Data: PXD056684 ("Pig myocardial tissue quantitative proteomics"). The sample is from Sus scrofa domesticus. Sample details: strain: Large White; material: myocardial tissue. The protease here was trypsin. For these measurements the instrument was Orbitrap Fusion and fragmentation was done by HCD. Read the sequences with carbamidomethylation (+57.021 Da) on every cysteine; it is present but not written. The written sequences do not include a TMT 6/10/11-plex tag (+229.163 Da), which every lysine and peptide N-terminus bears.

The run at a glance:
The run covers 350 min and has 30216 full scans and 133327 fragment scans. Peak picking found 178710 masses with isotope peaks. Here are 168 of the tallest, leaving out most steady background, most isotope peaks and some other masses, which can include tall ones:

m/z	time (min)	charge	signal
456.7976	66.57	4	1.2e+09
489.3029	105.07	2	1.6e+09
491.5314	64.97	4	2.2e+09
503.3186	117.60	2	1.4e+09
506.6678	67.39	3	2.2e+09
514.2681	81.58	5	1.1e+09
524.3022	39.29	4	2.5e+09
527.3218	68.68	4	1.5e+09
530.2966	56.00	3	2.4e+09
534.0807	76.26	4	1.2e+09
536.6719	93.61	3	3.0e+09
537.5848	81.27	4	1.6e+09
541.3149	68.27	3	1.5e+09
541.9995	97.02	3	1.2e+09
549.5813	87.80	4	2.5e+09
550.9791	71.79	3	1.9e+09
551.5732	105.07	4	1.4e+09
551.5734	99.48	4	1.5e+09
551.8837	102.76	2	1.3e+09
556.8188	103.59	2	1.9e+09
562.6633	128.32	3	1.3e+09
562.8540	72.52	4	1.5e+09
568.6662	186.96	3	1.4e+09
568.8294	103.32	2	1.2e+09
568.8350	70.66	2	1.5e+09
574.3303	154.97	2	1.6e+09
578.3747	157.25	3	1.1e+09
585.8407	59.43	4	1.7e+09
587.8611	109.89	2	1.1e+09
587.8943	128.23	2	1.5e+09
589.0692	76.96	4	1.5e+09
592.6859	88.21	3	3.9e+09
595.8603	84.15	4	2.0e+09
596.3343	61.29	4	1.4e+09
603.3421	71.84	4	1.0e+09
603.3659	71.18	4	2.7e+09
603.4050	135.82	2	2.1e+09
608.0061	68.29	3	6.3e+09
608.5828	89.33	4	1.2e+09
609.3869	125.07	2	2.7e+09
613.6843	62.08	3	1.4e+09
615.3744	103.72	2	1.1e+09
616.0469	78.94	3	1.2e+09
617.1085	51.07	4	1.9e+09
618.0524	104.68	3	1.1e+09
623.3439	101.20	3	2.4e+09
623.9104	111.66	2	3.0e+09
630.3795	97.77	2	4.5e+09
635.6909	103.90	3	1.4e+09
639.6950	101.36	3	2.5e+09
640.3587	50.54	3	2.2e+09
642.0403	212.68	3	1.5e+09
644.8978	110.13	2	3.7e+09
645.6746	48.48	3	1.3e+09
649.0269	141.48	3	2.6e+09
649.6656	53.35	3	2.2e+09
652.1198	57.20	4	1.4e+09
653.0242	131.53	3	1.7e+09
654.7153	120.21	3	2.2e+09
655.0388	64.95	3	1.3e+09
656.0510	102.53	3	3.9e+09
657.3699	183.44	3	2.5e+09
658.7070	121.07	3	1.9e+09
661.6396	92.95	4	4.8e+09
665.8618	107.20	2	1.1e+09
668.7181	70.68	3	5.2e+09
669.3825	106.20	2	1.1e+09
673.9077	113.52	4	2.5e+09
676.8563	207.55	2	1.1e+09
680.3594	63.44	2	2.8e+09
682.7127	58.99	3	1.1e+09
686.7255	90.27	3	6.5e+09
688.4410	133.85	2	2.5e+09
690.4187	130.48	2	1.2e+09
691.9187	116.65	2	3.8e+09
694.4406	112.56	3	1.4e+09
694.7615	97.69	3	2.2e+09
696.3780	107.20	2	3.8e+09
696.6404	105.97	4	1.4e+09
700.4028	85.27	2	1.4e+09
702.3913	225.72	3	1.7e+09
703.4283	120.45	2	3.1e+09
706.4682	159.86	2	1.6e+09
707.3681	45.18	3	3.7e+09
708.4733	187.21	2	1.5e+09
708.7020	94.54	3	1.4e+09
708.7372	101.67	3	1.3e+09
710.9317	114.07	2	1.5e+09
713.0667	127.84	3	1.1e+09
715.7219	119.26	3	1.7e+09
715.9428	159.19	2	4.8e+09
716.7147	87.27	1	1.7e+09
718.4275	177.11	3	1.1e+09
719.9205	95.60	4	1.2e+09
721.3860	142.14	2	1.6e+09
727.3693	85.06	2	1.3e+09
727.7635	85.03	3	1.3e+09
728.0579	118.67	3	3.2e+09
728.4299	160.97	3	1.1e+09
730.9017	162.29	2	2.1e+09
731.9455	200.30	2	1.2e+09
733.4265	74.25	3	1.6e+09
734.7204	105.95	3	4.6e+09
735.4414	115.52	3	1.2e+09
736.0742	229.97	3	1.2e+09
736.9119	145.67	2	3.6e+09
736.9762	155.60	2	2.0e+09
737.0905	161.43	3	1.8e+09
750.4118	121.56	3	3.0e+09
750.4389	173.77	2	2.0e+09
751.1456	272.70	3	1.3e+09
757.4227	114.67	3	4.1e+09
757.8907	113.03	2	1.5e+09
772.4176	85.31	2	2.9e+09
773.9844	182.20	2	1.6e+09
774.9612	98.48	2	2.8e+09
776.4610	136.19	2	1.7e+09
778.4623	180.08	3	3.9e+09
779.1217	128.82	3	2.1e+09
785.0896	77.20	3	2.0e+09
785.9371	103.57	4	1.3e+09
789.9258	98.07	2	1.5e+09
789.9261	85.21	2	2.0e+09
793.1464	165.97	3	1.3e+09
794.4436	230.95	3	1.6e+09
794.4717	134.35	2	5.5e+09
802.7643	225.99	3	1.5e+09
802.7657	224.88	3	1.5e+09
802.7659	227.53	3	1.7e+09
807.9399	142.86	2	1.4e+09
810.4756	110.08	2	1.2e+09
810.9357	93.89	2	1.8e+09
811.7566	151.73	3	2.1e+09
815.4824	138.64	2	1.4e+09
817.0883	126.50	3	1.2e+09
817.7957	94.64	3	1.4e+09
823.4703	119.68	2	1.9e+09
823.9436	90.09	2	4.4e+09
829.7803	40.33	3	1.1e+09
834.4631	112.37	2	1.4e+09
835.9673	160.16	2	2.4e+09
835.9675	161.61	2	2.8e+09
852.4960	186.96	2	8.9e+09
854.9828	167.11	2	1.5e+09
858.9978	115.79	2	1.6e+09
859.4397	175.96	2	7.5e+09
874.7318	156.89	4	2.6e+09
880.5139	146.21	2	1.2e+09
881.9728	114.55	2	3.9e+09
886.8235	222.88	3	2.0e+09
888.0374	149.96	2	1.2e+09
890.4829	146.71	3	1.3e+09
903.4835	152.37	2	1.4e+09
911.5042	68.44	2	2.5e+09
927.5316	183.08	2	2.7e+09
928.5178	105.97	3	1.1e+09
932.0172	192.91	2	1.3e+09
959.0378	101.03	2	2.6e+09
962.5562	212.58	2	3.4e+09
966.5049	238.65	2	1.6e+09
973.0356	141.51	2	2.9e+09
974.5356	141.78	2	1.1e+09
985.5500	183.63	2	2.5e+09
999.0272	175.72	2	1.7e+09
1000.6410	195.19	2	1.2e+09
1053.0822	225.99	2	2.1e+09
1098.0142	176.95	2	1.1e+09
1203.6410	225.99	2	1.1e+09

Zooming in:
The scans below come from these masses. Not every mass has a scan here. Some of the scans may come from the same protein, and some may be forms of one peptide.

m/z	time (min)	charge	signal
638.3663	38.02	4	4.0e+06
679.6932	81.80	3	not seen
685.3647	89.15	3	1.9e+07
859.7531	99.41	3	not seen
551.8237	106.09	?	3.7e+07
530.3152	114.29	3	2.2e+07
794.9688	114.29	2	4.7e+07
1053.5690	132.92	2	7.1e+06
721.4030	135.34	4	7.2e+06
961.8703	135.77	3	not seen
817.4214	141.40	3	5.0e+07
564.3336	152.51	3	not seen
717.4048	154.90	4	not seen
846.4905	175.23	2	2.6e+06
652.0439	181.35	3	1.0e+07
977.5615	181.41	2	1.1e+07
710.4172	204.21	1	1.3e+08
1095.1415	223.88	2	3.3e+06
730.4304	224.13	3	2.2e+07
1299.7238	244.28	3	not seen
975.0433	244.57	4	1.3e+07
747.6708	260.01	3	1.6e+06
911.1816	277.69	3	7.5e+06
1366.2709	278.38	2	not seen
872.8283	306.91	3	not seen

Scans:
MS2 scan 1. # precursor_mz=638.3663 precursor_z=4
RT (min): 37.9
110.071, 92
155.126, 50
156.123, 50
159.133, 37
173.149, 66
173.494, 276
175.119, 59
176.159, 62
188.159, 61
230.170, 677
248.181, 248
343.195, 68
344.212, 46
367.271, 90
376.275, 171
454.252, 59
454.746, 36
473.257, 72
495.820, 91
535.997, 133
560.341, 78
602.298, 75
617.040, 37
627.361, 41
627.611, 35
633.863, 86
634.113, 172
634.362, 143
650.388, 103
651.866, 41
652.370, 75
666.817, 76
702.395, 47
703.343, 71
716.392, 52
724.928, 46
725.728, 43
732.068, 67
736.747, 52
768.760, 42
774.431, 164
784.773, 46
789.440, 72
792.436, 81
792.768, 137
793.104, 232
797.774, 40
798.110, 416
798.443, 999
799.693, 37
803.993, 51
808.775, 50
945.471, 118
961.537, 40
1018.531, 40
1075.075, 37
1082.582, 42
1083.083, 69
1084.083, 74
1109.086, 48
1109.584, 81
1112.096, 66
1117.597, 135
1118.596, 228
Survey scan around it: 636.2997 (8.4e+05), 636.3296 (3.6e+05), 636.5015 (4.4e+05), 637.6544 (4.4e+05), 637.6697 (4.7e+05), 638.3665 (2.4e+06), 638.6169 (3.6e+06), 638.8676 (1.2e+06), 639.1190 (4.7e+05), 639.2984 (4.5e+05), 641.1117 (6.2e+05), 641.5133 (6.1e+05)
Peak assignments: 376.275 is y1 +K, 367.271 is y2^2+ +K, 495.820 is y4^2+ +QE, 560.341 is y5^2+ +E, 535.997 is y7^3+ +KE, 650.388 is y10^3+ +TLE, 344.212 is b1 +N, 473.257 is b2 +E, 602.298 is b3 +E, 703.343 is b4 +T, 945.471 is b6 +LE, 651.866 is b7^2+ +K, 716.392 is b8^2+ +E, 725.728 is b12^3+, 633.863 is precursor-H2O^4+, 634.113 is precursor-NH3^4+, 230.170 is whole tag, 634.362 is precursor-NH3^4+ 13C
Likeliest peptide: NEETLEKEEQEKK
Estimated probability: 99%
Could also be: none close
Protein: Small ribosomal subunit protein mS25 (MRPS25, A0A8D1FBS2)

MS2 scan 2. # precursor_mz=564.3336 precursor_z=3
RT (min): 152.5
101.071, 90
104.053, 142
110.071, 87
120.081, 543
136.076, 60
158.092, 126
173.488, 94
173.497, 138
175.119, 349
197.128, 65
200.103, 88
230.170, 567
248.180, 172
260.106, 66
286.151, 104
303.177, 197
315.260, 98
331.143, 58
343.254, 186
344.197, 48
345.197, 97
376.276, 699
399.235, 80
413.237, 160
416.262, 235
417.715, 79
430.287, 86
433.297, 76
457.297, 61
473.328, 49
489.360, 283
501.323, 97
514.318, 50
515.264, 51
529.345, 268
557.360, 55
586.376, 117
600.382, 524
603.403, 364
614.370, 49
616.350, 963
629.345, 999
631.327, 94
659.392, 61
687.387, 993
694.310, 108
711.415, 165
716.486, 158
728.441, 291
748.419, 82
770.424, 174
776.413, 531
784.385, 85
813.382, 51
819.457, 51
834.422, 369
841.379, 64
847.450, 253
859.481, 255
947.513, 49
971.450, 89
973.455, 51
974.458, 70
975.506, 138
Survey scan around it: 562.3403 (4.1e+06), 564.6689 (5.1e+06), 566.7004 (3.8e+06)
Peak assignments: 376.276 is y1 +K, 489.360 is y2 +L, 603.403 is y3 +N, 716.486 is y4 +L, 343.254 is b1 +L, 457.297 is b2 +N, 514.318 is b3 +G, 629.345 is b4 +D, 776.413 is b5 +F, 847.450 is b6 +A, 975.506 is b7 +Q, 586.376 is y3-NH3, 315.260 is a1, 748.419 is a5, 819.457 is a6, 947.513 is a7, 101.071 is Imm-Q, 120.081 is Imm-F, 230.170 is whole tag
Likeliest peptide: LNGDFAQLNLK
Estimated probability: 99%
Could also be: none close
Protein: Cadherin-2 (CDH2, A0A4X1VGU7)
Looks chimeric with: ISADAM(+15.99)MQALLGAR (3+), giving 175.119 is y1, 303.177 is y3, 416.262 is y4, 430.287 is b2, 501.323 is b3, 529.345 is y5, 600.382 is y6, 616.350 is b4, 687.387 is b5, 728.441 is y7, 834.422 is b6, 859.481 is y8

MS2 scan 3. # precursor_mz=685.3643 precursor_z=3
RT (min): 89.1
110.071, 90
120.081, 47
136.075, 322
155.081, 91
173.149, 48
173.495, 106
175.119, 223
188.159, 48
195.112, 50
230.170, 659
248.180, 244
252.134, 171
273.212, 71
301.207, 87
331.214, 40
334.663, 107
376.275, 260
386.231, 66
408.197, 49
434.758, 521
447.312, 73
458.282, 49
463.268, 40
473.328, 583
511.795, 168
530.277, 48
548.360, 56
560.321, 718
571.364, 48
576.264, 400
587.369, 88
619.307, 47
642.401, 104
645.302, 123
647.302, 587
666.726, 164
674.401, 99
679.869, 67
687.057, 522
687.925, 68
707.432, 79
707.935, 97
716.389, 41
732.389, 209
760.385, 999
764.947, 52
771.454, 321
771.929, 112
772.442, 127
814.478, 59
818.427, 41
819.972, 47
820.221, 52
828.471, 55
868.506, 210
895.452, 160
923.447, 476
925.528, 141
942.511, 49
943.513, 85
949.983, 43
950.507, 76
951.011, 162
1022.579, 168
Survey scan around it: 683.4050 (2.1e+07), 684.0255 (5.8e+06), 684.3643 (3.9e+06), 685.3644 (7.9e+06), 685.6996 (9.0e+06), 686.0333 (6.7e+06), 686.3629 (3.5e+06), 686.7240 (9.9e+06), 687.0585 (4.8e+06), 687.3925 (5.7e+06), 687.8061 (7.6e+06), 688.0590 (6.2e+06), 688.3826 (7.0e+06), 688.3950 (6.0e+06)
Peak assignments: -
Likeliest peptide: no reliable match

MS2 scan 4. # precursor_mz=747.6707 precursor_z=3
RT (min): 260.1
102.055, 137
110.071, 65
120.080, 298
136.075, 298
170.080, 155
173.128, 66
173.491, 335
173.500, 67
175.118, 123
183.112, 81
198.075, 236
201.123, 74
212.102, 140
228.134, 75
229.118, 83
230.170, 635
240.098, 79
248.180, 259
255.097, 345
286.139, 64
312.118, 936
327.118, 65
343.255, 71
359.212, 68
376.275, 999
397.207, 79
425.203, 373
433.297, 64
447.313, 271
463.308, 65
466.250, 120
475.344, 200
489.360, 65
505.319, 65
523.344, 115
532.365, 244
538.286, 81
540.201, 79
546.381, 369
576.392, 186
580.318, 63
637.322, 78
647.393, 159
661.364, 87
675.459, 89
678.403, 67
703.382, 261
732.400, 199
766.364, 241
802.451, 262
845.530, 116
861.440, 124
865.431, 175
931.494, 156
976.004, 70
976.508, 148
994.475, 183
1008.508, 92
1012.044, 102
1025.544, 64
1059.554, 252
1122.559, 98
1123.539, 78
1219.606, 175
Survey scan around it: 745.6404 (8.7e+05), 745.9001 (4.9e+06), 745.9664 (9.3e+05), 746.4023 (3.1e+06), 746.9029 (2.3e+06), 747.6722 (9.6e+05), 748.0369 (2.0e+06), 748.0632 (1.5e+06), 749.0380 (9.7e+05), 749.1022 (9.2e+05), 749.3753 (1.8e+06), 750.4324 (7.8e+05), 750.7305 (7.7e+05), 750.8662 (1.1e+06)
Peak assignments: -
Likeliest peptide: no confident match

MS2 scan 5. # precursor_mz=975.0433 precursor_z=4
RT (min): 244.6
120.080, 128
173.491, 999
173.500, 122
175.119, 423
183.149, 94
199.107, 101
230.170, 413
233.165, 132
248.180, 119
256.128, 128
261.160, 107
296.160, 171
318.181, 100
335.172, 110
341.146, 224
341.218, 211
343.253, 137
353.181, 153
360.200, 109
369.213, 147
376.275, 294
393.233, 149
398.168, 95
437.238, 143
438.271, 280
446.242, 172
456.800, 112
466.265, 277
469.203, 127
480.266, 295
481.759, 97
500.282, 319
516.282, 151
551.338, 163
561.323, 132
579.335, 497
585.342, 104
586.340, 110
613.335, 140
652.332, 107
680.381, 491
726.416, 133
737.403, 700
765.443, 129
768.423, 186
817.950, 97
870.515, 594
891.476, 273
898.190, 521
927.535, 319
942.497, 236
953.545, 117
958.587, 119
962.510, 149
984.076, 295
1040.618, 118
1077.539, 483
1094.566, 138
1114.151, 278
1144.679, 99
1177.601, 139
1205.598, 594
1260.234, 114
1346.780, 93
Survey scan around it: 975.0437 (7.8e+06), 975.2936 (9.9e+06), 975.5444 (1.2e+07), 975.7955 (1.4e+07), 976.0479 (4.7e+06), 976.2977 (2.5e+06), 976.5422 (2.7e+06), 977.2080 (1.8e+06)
Peak assignments: 175.119 is y1 +R, 500.282 is y4 +PLD, 958.587 is y6 +TK, 1144.679 is y8 +SV, 765.443 is y12^2+, 870.515 is y14^2+ +PI, 927.535 is y15^2+ +N, 984.076 is y16^2+ +I, 1040.618 is y17^2+ +I, 1114.151 is y18^2+ +F, 1346.780 is y23^2+, 898.190 is y23^3+, 393.233 is b1 +Y, 480.266 is b2 +S, 579.335 is b3 +V, 680.381 is b4 +T, 737.403 is b5 +G, 891.476 is b7 +PG, 962.510 is b8 +A, 1077.539 is b9 +D, 1205.598 is b10 +Q, 561.323 is b3-H2O, 551.338 is a3, 1177.601 is a10, 199.107 is int(PT), 233.165 is int(IF-CO), 256.128 is int(TGP), 261.160 is int(IF), 296.160 is int(PPT), 318.181 is int(GIF), 341.146 is int(DQP), 341.218 is int(IIN), 353.181 is int(PPTG), 369.213 is int(PTGI), 438.271 is int(IINP), 466.265 is int(PPTGI), 469.203 is int(PGADQ), 516.282 is int(PTGIF), 613.335 is int(PPTGIF), 120.080 is Imm-F, 230.170 is whole tag
Likeliest peptide: YSVTGPGADQPPTGIFIINPISGQLSVTKPLDR
Estimated probability: 99%
Could also be: none close
Protein: Cadherin-2 (CDH2, A0A4X1VGU7)

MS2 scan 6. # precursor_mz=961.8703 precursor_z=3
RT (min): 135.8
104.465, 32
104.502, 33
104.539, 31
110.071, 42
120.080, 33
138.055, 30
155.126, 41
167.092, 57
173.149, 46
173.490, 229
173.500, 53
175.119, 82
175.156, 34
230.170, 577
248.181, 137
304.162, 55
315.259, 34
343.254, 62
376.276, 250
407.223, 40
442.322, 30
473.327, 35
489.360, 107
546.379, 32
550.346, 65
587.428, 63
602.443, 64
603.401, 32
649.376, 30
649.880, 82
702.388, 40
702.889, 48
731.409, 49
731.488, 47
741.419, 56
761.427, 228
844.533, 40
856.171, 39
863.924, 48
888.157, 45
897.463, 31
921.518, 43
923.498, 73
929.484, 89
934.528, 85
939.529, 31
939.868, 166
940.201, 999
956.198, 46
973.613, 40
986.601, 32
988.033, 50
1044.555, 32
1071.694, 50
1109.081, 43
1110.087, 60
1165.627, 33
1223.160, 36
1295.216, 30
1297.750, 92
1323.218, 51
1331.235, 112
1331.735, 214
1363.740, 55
Peak assignments: 376.276 is y1 +K, 489.360 is y2 +L, 602.443 is y3 +I, 731.488 is y4 +E, 973.613 is y6 +IE, 761.427 is y10^2+, 587.428 is b1 +K, 844.533 is b3 +QE, 986.601 is b5 +AA, 550.346 is b6^2+ +I, 1297.750 is b8-CH4SO, 940.201 is precursor-CH4SO^3+, 230.170 is whole tag
Likeliest peptide: KQEAAIM(+15.99)DYNRDIEEILK at M+1
Estimated probability: 99%
Could also be: none close
Protein: Laminin subunit gamma-1 (LAMC1, A0A8D0REQ7)

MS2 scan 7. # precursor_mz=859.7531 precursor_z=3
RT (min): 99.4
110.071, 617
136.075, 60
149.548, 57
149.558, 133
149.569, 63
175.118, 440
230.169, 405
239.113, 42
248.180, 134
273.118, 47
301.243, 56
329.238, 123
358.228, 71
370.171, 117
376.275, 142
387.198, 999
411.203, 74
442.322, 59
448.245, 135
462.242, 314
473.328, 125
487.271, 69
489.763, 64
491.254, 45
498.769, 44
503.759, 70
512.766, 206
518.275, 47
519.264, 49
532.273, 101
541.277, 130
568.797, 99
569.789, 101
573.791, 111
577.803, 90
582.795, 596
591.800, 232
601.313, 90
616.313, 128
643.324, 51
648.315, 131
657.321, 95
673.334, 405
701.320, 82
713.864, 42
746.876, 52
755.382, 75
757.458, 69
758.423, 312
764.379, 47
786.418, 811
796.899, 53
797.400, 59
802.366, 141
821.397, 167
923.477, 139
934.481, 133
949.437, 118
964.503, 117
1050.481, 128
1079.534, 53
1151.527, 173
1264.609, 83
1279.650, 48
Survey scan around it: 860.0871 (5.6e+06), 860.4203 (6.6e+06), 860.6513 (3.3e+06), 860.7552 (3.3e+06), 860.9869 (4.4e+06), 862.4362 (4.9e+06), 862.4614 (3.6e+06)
Peak assignments: 175.118 is y1 +R, 387.198 is y3 +PD, 701.320 is y6 +AQD, 802.366 is y7 +T, 949.437 is y8 +F, 1050.481 is y9 +T, 1151.527 is y10 +T, 1264.609 is y11 +L, 358.228 is b1 +Q, 487.271 is b2 +E, 616.313 is b3 +E, 673.334 is b4 +G, 786.418 is b5 +L, 923.477 is b6 +H, 462.242 is b6^2+, 512.766 is b7^2+ +T, 541.277 is b8^2+ +G, 591.800 is b9^2+ +T, 657.321 is b10^2+ +M, 713.864 is b11^2+ +L, 764.379 is b12^2+ +T, 273.118 is y2-NH3, 370.171 is y3-NH3, 503.759 is b7-H2O^2+, 532.273 is b8-H2O^2+, 582.795 is b9-H2O^2+, 648.315 is b10-H2O^2+, 755.382 is b12-H2O^2+, 758.423 is a5, 239.113 is int(HT), 110.071 is Imm-H, 230.169 is whole tag
Likeliest peptide: QEEGLHTGTMLTTFTAQDPDR
Estimated probability: 99%
Could also be: none close
Protein: Cadherin-2 (CDH2, A0A4X1VGU7)

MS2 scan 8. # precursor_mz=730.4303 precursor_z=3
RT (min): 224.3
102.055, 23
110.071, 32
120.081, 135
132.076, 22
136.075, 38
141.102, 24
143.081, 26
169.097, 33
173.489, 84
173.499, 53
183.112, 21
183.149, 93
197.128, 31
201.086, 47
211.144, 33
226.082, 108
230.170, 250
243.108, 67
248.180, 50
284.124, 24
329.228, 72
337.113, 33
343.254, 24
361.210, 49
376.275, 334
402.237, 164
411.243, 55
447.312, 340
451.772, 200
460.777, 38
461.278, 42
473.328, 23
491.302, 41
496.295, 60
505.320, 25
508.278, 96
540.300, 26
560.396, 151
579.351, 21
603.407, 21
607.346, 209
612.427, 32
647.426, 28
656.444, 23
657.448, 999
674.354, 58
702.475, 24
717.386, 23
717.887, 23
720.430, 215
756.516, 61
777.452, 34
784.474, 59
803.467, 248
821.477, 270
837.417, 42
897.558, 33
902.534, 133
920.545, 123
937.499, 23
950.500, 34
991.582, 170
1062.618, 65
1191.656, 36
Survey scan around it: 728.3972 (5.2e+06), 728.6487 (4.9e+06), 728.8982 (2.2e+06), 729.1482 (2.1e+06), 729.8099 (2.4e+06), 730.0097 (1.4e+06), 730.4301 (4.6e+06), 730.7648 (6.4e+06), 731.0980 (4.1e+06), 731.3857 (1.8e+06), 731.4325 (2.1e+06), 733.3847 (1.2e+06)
Peak assignments: 376.275 is y1 +K, 447.312 is y2 +A, 560.396 is y3 +L, 657.448 is y4 +P, 329.228 is y4^2+, 756.516 is y5 +V, 361.210 is b1 +M, 508.278 is b2 +F, 607.346 is b3 +V, 720.430 is b4 +L, 821.477 is b5 +T, 920.545 is b6 +V, 991.582 is b7 +A, 1062.618 is b8 +A, 1191.656 is b9 +E, 491.302 is y7-NH3^2+, 803.467 is b5-H2O, 902.534 is b6-H2O, 579.351 is a3, 143.081 is int(AA), 183.149 is int(PL-CO), 197.128 is int(VP), 201.086 is int(AE), 211.144 is int(PL), 243.108 is int(NQ), 461.278 is int(FVLT), 102.055 is Imm-E, 120.081 is Imm-F, 230.170 is whole tag
Likeliest peptide: MFVLTVAAENQVPLAK
Estimated probability: 99%
Could also be: none close
Protein: Cadherin-2 (CDH2, A0A4X1VGU7)

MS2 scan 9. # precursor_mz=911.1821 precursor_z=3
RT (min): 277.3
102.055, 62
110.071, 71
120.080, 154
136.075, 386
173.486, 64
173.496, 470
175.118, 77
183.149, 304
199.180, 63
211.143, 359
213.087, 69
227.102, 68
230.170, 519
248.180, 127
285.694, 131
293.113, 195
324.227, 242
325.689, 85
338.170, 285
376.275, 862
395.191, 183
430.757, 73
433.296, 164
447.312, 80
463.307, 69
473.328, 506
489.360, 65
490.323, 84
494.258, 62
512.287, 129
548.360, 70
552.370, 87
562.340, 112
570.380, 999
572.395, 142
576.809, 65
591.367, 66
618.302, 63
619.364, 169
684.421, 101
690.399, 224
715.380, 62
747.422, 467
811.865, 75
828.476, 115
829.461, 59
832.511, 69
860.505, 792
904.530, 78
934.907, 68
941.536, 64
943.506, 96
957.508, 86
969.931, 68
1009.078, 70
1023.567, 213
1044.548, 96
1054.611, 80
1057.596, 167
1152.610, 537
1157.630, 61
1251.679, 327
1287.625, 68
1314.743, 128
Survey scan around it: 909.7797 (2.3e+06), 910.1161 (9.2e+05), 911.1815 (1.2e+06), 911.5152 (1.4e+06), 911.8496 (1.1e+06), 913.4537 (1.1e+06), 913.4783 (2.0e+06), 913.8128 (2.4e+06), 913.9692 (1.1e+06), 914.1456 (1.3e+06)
Peak assignments: 376.275 is y1 +K, 473.328 is y2 +P, 570.380 is y3 +P, 285.694 is y3^2+, 684.421 is y4 +N, 828.476 is y6 +SG, 943.506 is y7 +D, 1044.548 is y8 +T, 1157.630 is y9 +I, 490.323 is b2 +FL, 619.364 is b3 +E, 690.399 is b4 +A, 747.422 is b5 +G, 860.505 is b6 +I, 1023.567 is b7 +Y, 1152.610 is b8 +E, 1251.679 is b9 +V, 552.370 is y3-H2O, 591.367 is a3, 832.511 is a6, 183.149 is int(PI-CO), 211.143 is int(PI), 293.113 is int(YE), 324.227 is int(PII), 102.055 is Imm-E, 120.080 is Imm-F, 136.075 is Imm-Y, 230.170 is whole tag
Likeliest peptide: FLEAGIYEVPIIITDSGNPPK
Estimated probability: 99%
Could also be: none close
Protein: Cadherin-2 (CDH2, A0A4X1VGU7)

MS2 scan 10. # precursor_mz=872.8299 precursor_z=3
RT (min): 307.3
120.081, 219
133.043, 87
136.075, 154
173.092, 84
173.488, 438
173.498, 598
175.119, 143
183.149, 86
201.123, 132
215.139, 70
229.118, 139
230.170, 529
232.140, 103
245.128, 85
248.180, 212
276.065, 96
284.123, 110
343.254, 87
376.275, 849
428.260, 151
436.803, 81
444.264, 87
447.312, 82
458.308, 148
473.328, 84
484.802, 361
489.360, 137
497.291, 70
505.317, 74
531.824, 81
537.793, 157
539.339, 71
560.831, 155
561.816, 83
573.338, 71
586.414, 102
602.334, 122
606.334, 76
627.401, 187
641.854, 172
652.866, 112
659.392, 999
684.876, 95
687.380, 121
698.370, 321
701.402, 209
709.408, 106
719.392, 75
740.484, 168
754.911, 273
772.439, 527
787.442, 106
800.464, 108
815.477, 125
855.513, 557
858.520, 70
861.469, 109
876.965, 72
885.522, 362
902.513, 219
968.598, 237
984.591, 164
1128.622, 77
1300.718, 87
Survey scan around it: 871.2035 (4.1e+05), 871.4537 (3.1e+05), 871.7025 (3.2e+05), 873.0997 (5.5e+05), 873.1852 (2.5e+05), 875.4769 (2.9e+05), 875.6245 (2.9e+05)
Peak assignments: 376.275 is y1 +K, 659.392 is y4 +PAD, 815.477 is y6 +GV, 902.513 is y7 +S, 343.254 is b1 +I, 627.401 is b4 +GNI, 740.484 is b5 +L, 855.513 is b6 +D, 968.598 is b7 +L, 1128.622 is b8 +C, 1300.718 is b10 +TA, 497.291 is b3-NH3, 284.123 is int(PAD), 133.043 is Imm-C(cam), 230.170 is whole tag
Likeliest peptide: IGNILDLCTALSTLSGVPADK
Estimated probability: 99%
Could also be: none close
Protein: Ubiquitin carboxyl-terminal hydrolase (USP15, A0A4X1W4U5)
Looks chimeric with: VDASVALVCDLQNTVINDLIGR (3+), giving 175.119 is y1, 232.140 is y2, 444.264 is b2, 458.308 is y4, 573.338 is y5, 602.334 is b4, 687.380 is y6, 701.402 is b5, 772.439 is b6, 800.464 is y7, 885.522 is b7, 984.591 is b8

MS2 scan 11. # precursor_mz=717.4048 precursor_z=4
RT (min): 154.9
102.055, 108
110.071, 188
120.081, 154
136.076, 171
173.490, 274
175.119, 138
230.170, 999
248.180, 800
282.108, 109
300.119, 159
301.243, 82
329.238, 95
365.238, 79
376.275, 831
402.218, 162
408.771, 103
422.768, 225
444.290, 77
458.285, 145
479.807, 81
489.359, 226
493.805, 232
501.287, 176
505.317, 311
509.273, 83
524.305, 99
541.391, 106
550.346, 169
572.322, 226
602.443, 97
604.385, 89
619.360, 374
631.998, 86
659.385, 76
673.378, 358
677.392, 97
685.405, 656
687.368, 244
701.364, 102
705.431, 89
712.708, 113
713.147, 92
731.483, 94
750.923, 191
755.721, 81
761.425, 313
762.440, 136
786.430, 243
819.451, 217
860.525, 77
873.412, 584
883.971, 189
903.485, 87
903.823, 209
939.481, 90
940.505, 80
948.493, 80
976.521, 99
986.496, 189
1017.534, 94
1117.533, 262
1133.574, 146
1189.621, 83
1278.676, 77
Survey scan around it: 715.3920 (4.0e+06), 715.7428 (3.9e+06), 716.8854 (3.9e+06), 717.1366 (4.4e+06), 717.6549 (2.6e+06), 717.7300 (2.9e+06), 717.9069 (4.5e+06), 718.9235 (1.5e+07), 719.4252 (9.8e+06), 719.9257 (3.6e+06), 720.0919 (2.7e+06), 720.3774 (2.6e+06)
Peak assignments: 376.275 is y1 +K, 489.359 is y2 +L, 602.443 is y3 +I, 731.483 is y4 +E, 860.525 is y5 +E, 761.425 is y10^2+, 976.521 is y14^2+, 422.768 is b3^2+ +KQE, 458.285 is b4^2+ +A, 493.805 is b5^2+ +A, 550.346 is b6^2+ +I, 673.378 is b8^2+ +MD, 631.998 is b12^3+, 712.708 is b14^3+ +IE, 755.721 is b15^3+ +E, 1189.621 is b16^2+ +I, 713.147 is precursor-NH3^4+, 102.055 is Imm-E, 136.076 is Imm-Y, 230.170 is whole tag
Likeliest peptide: KQEAAIMDYNRDIEEILK
Estimated probability: 99%
Could also be: none close
Protein: Laminin subunit gamma-1 (LAMC1, A0A8D0REQ7)

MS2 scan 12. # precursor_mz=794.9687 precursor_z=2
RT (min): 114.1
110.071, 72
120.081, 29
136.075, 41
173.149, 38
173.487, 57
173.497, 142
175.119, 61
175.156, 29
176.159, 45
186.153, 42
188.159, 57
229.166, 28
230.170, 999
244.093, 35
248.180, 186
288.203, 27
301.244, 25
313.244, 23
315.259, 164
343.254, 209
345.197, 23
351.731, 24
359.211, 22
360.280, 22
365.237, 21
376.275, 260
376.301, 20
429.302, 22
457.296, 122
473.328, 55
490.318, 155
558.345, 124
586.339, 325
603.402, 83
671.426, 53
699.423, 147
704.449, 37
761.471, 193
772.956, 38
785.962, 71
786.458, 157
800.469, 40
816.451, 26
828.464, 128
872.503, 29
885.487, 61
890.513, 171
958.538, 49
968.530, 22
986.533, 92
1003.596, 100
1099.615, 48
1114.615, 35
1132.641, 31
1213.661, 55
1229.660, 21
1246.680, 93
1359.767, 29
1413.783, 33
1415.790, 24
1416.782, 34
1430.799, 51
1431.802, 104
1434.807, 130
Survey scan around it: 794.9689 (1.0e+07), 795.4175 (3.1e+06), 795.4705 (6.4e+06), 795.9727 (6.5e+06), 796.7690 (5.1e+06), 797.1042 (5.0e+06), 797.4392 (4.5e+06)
Peak assignments: 376.275 is y1 +K, 490.318 is y2 +N, 603.402 is y3 +L, 704.449 is y4 +T, 761.471 is y5 +G, 890.513 is y6 +E, 1003.596 is y7 +I, 1132.641 is y8 +E, 1246.680 is y9 +N, 343.254 is b1 +L, 457.296 is b2 +N, 586.339 is b3 +E, 699.423 is b4 +I, 828.464 is b5 +E, 885.487 is b6 +G, 986.533 is b7 +T, 1099.615 is b8 +L, 1213.661 is b9 +N, 872.503 is y6-H2O, 1229.660 is y9-NH3, 968.530 is b7-H2O, 315.259 is a1, 429.302 is a2, 558.345 is a3, 671.426 is a4, 800.469 is a5, 958.538 is a7, 785.962 is precursor-H2O^2+, 786.458 is precursor-NH3^2+, 244.093 is int(NE), 230.170 is whole tag
Likeliest peptide: LNEIEGTLNK
Estimated probability: 99%
Could also be: none close
Protein: Laminin subunit gamma-1 (LAMC1, A0A8D0REQ7)

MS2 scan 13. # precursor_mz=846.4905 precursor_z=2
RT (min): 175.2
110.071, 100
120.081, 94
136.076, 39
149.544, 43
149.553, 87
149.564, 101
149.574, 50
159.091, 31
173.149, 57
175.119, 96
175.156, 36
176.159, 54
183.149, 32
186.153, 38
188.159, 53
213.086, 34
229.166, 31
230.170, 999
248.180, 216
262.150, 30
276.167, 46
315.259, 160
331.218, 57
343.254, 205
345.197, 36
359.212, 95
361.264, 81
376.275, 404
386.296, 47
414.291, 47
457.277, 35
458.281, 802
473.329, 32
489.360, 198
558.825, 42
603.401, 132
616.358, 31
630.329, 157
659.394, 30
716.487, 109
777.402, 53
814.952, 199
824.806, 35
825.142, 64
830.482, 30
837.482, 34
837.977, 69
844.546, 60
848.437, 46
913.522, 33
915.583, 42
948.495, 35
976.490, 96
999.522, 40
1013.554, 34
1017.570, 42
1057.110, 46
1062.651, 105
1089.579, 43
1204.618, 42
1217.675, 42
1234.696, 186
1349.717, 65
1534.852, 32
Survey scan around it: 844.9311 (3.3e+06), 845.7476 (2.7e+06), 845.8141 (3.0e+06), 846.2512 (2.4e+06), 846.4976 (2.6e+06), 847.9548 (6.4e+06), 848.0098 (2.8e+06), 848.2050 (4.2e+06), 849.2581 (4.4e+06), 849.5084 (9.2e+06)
Compared with scan 2, this peptide measures about 0.99 Da heavier. Recurring here: that scan's b1, y1, y2, y3 and y4. Shifted by that mass: scan 2's b2 to 458.281, b4 to 630.329, b5 to 777.402, b6 to 848.437, b7 to 976.490.
Peak assignments: 376.275 is y1 +K, 489.360 is y2 +L, 603.401 is y3 +N, 716.487 is y4 +L, 844.546 is y5 +Q, 915.583 is y6 +A, 1062.651 is y7 +F, 1234.696 is y9 +GD, 1349.717 is y10 +N(+0.98), 343.254 is b1 +L, 458.281 is b2 +N(+0.98), 630.329 is b4 +GD, 777.402 is b5 +F, 848.437 is b6 +A, 976.490 is b7 +Q, 1089.579 is b8 +L, 1217.675 is y9-NH3, 315.259 is a1, 948.495 is a7, 837.482 is precursor-H2O^2+, 837.977 is precursor-NH3^2+, 120.081 is Imm-F, 230.170 is whole tag
Likeliest peptide: LN(+0.98)GDFAQLNLK
Estimated probability: 99%
Could also be: none close
Protein: Cadherin-2 (CDH2, A0A4X1VGU7)

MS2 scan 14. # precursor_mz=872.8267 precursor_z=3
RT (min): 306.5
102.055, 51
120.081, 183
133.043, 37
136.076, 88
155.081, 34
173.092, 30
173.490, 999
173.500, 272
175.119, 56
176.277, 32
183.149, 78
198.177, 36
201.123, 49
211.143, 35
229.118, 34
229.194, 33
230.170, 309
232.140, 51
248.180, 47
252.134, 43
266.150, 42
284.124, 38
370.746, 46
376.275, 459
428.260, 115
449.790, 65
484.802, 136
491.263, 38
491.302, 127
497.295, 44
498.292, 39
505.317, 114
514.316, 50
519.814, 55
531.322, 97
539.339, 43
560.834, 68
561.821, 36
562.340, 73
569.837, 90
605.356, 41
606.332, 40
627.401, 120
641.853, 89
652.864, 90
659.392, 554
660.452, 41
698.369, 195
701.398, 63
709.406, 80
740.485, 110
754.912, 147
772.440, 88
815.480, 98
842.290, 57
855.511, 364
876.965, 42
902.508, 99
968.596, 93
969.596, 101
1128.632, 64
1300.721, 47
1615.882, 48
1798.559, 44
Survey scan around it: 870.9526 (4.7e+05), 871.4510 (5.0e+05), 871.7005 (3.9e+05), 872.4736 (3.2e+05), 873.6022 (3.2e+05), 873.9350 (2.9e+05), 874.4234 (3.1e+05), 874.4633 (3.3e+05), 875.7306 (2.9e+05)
Same precursor as scan 10. The peaks in common include scan 10's b6, b7, b8, b10, y1, y4, y6 and y7.
Peak assignments: 376.275 is y1 +K, 491.302 is y2 +D, 562.340 is y3 +A, 659.392 is y4 +P, 815.480 is y6 +GV, 902.508 is y7 +S, 514.316 is b3 +IGN, 627.401 is b4 +I, 740.485 is b5 +L, 855.511 is b6 +D, 968.596 is b7 +L, 1128.632 is b8 +C, 1300.721 is b10 +TA, 497.295 is b3-NH3, 284.124 is int(PAD), 133.043 is Imm-C(cam), 230.170 is whole tag, 969.596 is b7 13C
Likeliest peptide: IGNILDLCTALSTLSGVPADK
Estimated probability: 99%
Could also be: none close
Protein: Ubiquitin carboxyl-terminal hydrolase (USP15, A0A4X1W4U5)

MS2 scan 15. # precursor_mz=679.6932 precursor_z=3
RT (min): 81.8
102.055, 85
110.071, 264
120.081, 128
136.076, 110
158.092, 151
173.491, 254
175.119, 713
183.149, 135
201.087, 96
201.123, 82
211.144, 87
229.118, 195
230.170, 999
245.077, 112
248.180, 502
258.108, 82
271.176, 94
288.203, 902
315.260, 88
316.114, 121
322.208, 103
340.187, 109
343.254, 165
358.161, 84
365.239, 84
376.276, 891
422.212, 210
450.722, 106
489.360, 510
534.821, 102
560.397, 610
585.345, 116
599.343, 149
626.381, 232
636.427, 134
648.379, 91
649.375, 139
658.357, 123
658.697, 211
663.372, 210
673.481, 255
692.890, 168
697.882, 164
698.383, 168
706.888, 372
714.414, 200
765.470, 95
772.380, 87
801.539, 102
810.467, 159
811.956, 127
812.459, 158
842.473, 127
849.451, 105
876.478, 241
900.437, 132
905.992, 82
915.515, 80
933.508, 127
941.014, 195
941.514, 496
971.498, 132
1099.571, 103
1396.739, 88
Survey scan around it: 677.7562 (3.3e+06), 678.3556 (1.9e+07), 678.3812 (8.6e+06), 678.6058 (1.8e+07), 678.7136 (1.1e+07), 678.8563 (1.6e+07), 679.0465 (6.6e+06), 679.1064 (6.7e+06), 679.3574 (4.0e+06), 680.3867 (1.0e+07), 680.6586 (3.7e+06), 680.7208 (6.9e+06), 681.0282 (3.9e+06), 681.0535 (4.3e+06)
Peak assignments: 376.276 is y1 +K, 489.360 is y2 +I, 636.427 is y3 +F, 765.470 is y4 +E, 772.380 is b5, 900.437 is b7 +AG, 102.055 is Imm-E, 120.081 is Imm-F, 230.170 is whole tag
Likeliest peptide: GQQDNAGAATEEFIK
Estimated probability: 90%
Could also be: none close
Protein: Fructose-bisphosphate aldolase (ALDOC, A0A4X1TPV9)
Looks chimeric with: LGSRPSIQEQSPLELR (3+), giving 175.119 is y1, 288.203 is y2, 714.414 is y6, 842.473 is y7, 1099.571 is y9, 1396.739 is y12

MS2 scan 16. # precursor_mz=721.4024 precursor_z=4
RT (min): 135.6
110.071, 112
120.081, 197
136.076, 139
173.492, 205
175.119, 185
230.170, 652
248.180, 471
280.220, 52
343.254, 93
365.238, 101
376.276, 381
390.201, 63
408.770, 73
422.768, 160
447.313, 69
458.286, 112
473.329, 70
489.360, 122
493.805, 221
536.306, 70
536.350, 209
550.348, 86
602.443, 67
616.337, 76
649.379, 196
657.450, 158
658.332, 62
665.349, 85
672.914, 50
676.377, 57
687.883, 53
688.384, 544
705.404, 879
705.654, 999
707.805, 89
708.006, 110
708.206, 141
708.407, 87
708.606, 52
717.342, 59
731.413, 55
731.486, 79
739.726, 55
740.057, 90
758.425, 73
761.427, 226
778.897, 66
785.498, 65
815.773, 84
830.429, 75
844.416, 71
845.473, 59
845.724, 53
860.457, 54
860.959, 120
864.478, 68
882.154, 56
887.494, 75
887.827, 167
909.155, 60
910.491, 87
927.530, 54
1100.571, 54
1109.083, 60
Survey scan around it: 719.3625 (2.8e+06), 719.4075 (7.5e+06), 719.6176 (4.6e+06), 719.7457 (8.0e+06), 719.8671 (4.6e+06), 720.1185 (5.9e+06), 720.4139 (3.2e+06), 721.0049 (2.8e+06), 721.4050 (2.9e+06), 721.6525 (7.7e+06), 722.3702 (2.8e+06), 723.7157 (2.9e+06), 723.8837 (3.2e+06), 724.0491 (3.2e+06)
Against scan 11, this peptide measures about 15.99 Da heavier. Recurring here: scan 11's b4^2+, b5^2+, b6^2+, y1, y2, y3, y4 and y10^2+.
Peak assignments: 376.276 is y1 +K, 489.360 is y2 +L, 602.443 is y3 +I, 731.486 is y4 +E, 761.427 is y10^2+, 422.768 is b3^2+ +KQE, 458.286 is b4^2+ +A, 493.805 is b5^2+ +A, 550.348 is b6^2+ +I, 536.306 is y7-NH3^2+, 705.404 is precursor-CH4SO^4+, 136.076 is Imm-Y, 230.170 is whole tag, 705.654 is precursor-CH4SO^4+ 13C
Likeliest peptide: KQEAAIM(+15.99)DYNRDIEEILK
Estimated probability: 99%
Could also be: none close
Protein: Laminin subunit gamma-1 (LAMC1, A0A8D0REQ7)

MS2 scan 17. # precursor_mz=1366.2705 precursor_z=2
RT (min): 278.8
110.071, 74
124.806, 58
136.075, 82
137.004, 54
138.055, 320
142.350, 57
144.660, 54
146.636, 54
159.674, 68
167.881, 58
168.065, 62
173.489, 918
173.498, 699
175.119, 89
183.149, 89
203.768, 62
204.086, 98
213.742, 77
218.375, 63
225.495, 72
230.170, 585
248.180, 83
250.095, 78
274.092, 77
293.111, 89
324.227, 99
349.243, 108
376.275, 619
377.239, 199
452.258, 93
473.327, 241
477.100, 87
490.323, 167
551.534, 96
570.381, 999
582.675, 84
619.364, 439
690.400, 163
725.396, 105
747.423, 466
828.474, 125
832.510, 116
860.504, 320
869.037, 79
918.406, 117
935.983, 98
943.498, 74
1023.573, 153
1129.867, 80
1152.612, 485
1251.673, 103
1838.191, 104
The same neutral mass as scan 9, in a different charge state. Recurring here: that scan's b7, b8, b9, y1, y2, y3, y6 and y7.
Peak assignments: 376.275 is y1 +K, 473.327 is y2 +P, 570.381 is y3 +P, 828.474 is y6 +SGN, 943.498 is y7 +D, 377.239 is b1 +F, 490.323 is b2 +L, 619.364 is b3 +E, 690.400 is b4 +A, 747.423 is b5 +G, 860.504 is b6 +I, 1023.573 is b7 +Y, 1152.612 is b8 +E, 1251.673 is b9 +V, 349.243 is a1, 832.510 is a6, 293.111 is int(YE), 324.227 is int(PII), 136.075 is Imm-Y, 230.170 is whole tag
Likeliest peptide: FLEAGIYEVPIIITDSGNPPK
Estimated probability: 99%
Could also be: none close
Protein: Cadherin-2 (CDH2, A0A4X1VGU7)

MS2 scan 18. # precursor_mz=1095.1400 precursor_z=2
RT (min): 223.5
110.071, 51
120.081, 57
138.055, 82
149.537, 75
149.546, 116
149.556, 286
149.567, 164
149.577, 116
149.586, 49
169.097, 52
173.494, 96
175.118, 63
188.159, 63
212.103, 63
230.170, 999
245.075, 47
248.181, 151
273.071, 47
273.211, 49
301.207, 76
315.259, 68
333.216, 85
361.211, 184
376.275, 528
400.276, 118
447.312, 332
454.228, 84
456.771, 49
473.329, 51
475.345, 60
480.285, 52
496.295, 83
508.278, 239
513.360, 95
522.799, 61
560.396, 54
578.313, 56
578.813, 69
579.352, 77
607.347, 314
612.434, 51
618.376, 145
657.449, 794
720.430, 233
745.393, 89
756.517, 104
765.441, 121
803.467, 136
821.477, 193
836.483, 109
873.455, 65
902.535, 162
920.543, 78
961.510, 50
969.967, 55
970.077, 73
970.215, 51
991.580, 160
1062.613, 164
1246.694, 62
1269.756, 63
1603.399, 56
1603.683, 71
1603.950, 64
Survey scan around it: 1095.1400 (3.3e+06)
The same neutral mass as scan 8, at another charge. The peaks in common include that scan's b6, b7, b8, y1, y2, y3, y4 and y5.
Peak assignments: 376.275 is y1 +K, 447.312 is y2 +A, 560.396 is y3 +L, 657.449 is y4 +P, 756.517 is y5 +V, 361.211 is b1 +M, 508.278 is b2 +F, 607.347 is b3 +V, 720.430 is b4 +L, 821.477 is b5 +T, 920.543 is b6 +V, 991.580 is b7 +A, 1062.613 is b8 +A, 803.467 is b5-H2O, 902.535 is b6-H2O, 333.216 is a1, 480.285 is a2, 579.352 is a3, 120.081 is Imm-F, 230.170 is whole tag
Likeliest peptide: MFVLTVAAENQVPLAK
Estimated probability: 99%
Could also be: none close
Protein: Cadherin-2 (CDH2, A0A4X1VGU7)

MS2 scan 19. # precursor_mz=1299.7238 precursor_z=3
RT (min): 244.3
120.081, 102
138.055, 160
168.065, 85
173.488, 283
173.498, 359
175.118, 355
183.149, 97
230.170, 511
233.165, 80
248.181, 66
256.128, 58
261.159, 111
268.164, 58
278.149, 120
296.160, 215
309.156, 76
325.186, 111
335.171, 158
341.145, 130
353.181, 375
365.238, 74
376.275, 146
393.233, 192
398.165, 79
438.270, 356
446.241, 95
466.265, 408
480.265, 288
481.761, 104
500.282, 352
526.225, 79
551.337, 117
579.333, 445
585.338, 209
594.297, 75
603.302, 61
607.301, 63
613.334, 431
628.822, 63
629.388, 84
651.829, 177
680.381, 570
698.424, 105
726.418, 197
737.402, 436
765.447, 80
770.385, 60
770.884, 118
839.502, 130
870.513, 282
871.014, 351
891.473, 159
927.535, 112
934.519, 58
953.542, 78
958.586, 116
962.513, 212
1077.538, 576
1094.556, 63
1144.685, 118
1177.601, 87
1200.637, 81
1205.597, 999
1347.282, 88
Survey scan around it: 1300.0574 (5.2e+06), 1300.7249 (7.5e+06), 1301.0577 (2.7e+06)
The same neutral mass as scan 5, in a different charge state and at about the same time. The peaks in common include that scan's b10, y1, y4, y6, y8, y12^2+, y14^2+ and y15^2+.
Peak assignments: 175.118 is y1 +R, 500.282 is y4 +PLD, 958.586 is y6 +TK, 1144.685 is y8 +SV, 629.388 is y9^2+ +L, 765.447 is y12^2+ +SGQ, 870.513 is y14^2+ +PI, 927.535 is y15^2+ +N, 393.233 is b1 +Y, 480.265 is b2 +S, 579.333 is b3 +V, 680.381 is b4 +T, 737.402 is b5 +G, 891.473 is b7 +PG, 962.513 is b8 +A, 1077.538 is b9 +D, 1205.597 is b10 +Q, 365.238 is a1, 551.337 is a3, 934.519 is a8, 1177.601 is a10, 233.165 is int(IF-CO), 256.128 is int(TGP), 261.159 is int(IF), 278.149 is int(PPT-H2O), 296.160 is int(PPT), 325.186 is int(INP), 341.145 is int(DQP), 353.181 is int(PPTG), 438.270 is int(IINP), 466.265 is int(PPTGI), 613.334 is int(PPTGIF), 120.081 is Imm-F, 230.170 is whole tag, 871.014 is y14^2+ 13C
Likeliest peptide: YSVTGPGADQPPTGIFIINPISGQLSVTKPLDR
Estimated probability: 99%
Could also be: none close
Protein: Cadherin-2 (CDH2, A0A4X1VGU7)

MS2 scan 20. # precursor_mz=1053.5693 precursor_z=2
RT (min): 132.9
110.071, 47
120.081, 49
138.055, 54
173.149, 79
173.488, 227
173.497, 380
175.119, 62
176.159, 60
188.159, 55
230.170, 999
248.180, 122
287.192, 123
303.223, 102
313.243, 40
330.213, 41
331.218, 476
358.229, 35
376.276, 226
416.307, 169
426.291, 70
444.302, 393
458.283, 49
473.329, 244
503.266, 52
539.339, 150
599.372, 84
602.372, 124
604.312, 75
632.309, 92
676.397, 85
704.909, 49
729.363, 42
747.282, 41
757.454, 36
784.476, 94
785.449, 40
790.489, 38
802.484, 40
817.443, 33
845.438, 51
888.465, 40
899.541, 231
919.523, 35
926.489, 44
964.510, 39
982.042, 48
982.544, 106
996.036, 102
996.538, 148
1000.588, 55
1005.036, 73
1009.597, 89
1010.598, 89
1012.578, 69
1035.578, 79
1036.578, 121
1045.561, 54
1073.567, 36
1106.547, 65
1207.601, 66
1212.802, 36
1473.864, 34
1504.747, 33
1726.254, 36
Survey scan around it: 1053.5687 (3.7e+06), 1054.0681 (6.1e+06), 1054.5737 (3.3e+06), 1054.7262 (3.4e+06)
Peak assignments: 473.329 is y2 +KP, 602.372 is y3 +E, 802.484 is y5 +SI, 899.541 is y6 +P, 1000.588 is y7 +T, 888.465 is y14^2+, 331.218 is b1 +T, 444.302 is b2 +L, 845.438 is b6, 1106.547 is b8 +FN, 1207.601 is b9 +T, 996.036 is b14^2+, 784.476 is y5-H2O, 426.291 is b2-H2O, 303.223 is a1, 416.307 is a2, 817.443 is a6, 120.081 is Imm-F, 230.170 is whole tag, 996.538 is b14^2+ 13C
Likeliest peptide: TLPSGCFNTPSIEKP
Estimated probability: 99%
Could also be: none close
Protein: Laminin subunit gamma-1 (LAMC1, A0A8D0REQ7)

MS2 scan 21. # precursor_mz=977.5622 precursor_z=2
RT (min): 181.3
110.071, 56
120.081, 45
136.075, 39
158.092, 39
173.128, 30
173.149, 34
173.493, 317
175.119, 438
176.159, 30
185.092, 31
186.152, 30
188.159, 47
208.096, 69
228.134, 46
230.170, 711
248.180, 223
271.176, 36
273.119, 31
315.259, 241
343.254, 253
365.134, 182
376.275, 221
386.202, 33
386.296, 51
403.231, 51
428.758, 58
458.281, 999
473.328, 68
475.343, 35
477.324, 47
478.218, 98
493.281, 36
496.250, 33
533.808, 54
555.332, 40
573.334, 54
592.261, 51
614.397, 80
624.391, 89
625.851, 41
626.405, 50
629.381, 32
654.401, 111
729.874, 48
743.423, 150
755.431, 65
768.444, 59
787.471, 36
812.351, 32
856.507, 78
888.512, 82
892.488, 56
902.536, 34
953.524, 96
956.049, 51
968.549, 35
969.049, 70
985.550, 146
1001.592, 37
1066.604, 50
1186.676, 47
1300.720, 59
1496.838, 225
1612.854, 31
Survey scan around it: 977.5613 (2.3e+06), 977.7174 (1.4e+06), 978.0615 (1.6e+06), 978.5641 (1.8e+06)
Peak assignments: 175.119 is y1 +R, 403.231 is y3 +LD, 573.334 is y5 +AV, 787.471 is y7 +TI, 888.512 is y8 +T, 1001.592 is y9 +I, 1186.676 is y11 +GQ, 1300.720 is y12 +N, 1496.838 is y14 +PV, 343.254 is b1 +I, 458.281 is b2 +D, 555.332 is b3 +P, 654.401 is b4 +V, 768.444 is b5 +N, 953.524 is b7 +GQ, 1066.604 is b8 +I, 158.092 is y1-NH3, 273.119 is y2-NH3, 386.202 is y3-NH3, 315.259 is a1, 626.405 is a4, 968.549 is precursor-H2O^2+, 969.049 is precursor-NH3^2+, 496.250 is int(PVNGQ), 230.170 is whole tag
Likeliest peptide: IDPVNGQITTIAVLDR
Estimated probability: 99%
Could also be: none close
Protein: Cadherin-2 (CDH2, A0A4X1VGU7)
Looks chimeric with: LNATNIELATVQPGQNFHMFTK (3+), giving 376.275 is y1, 477.324 is y2, 624.391 is y3, 629.381 is b4, 743.423 is b5, 755.431 is y4, 856.507 is b6, 892.488 is y5, 985.550 is b7

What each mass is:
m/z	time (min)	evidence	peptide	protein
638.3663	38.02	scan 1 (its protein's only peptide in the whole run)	NEETLEKEEQEKK	MRPS25 (rests on one peptide)
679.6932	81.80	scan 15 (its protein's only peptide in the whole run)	GQQDNAGAATEEFIK	ALDOC (rests on one peptide)
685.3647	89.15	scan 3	unlabelled	-
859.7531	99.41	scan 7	QEEGLHTGTMLTTFTAQDPDR	CDH2
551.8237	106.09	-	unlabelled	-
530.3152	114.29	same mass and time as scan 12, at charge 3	LNEIEGTLNK	LAMC1
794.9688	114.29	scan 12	LNEIEGTLNK	LAMC1
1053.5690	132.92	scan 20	TLPSGCFNTPSIEKP	LAMC1
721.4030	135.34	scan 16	KQEAAIM(+15.99)DYNRDIEEILK	LAMC1
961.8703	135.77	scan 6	KQEAAIM(+15.99)DYNRDIEEILK at M+1	LAMC1
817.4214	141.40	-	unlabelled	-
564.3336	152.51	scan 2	LNGDFAQLNLK	CDH2
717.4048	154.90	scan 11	KQEAAIMDYNRDIEEILK	LAMC1
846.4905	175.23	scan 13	LN(+0.98)GDFAQLNLK	CDH2
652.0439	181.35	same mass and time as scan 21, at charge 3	IDPVNGQITTIAVLDR	CDH2
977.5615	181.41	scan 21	IDPVNGQITTIAVLDR	CDH2
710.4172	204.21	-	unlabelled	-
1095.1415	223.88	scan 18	MFVLTVAAENQVPLAK	CDH2
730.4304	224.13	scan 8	MFVLTVAAENQVPLAK	CDH2
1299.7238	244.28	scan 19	YSVTGPGADQPPTGIFIINPISGQLSVTKPLDR	CDH2
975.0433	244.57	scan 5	YSVTGPGADQPPTGIFIINPISGQLSVTKPLDR	CDH2
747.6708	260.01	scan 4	unlabelled	-
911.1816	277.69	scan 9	FLEAGIYEVPIIITDSGNPPK	CDH2
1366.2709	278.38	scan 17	FLEAGIYEVPIIITDSGNPPK	CDH2
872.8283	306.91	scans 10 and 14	IGNILDLCTALSTLSGVPADK	USP15

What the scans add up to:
- Scans 2, 5, 7, 8, 9, 13, 17, 18, 19 and 21: 6 peptides of Cadherin-2 (CDH2, A0A4X1VGU7). These scans cover residues 199-231, 461-476, 510-530, 550-565, 661-671 and 674-694 of its 910 residues.
- Scans 6, 11, 12, 16 and 20: 3 peptides of Laminin subunit gamma-1 (LAMC1, A0A8D0REQ7). These scans cover residues 1534-1543, 1566-1583 and 1594-1608 of its 1608 residues.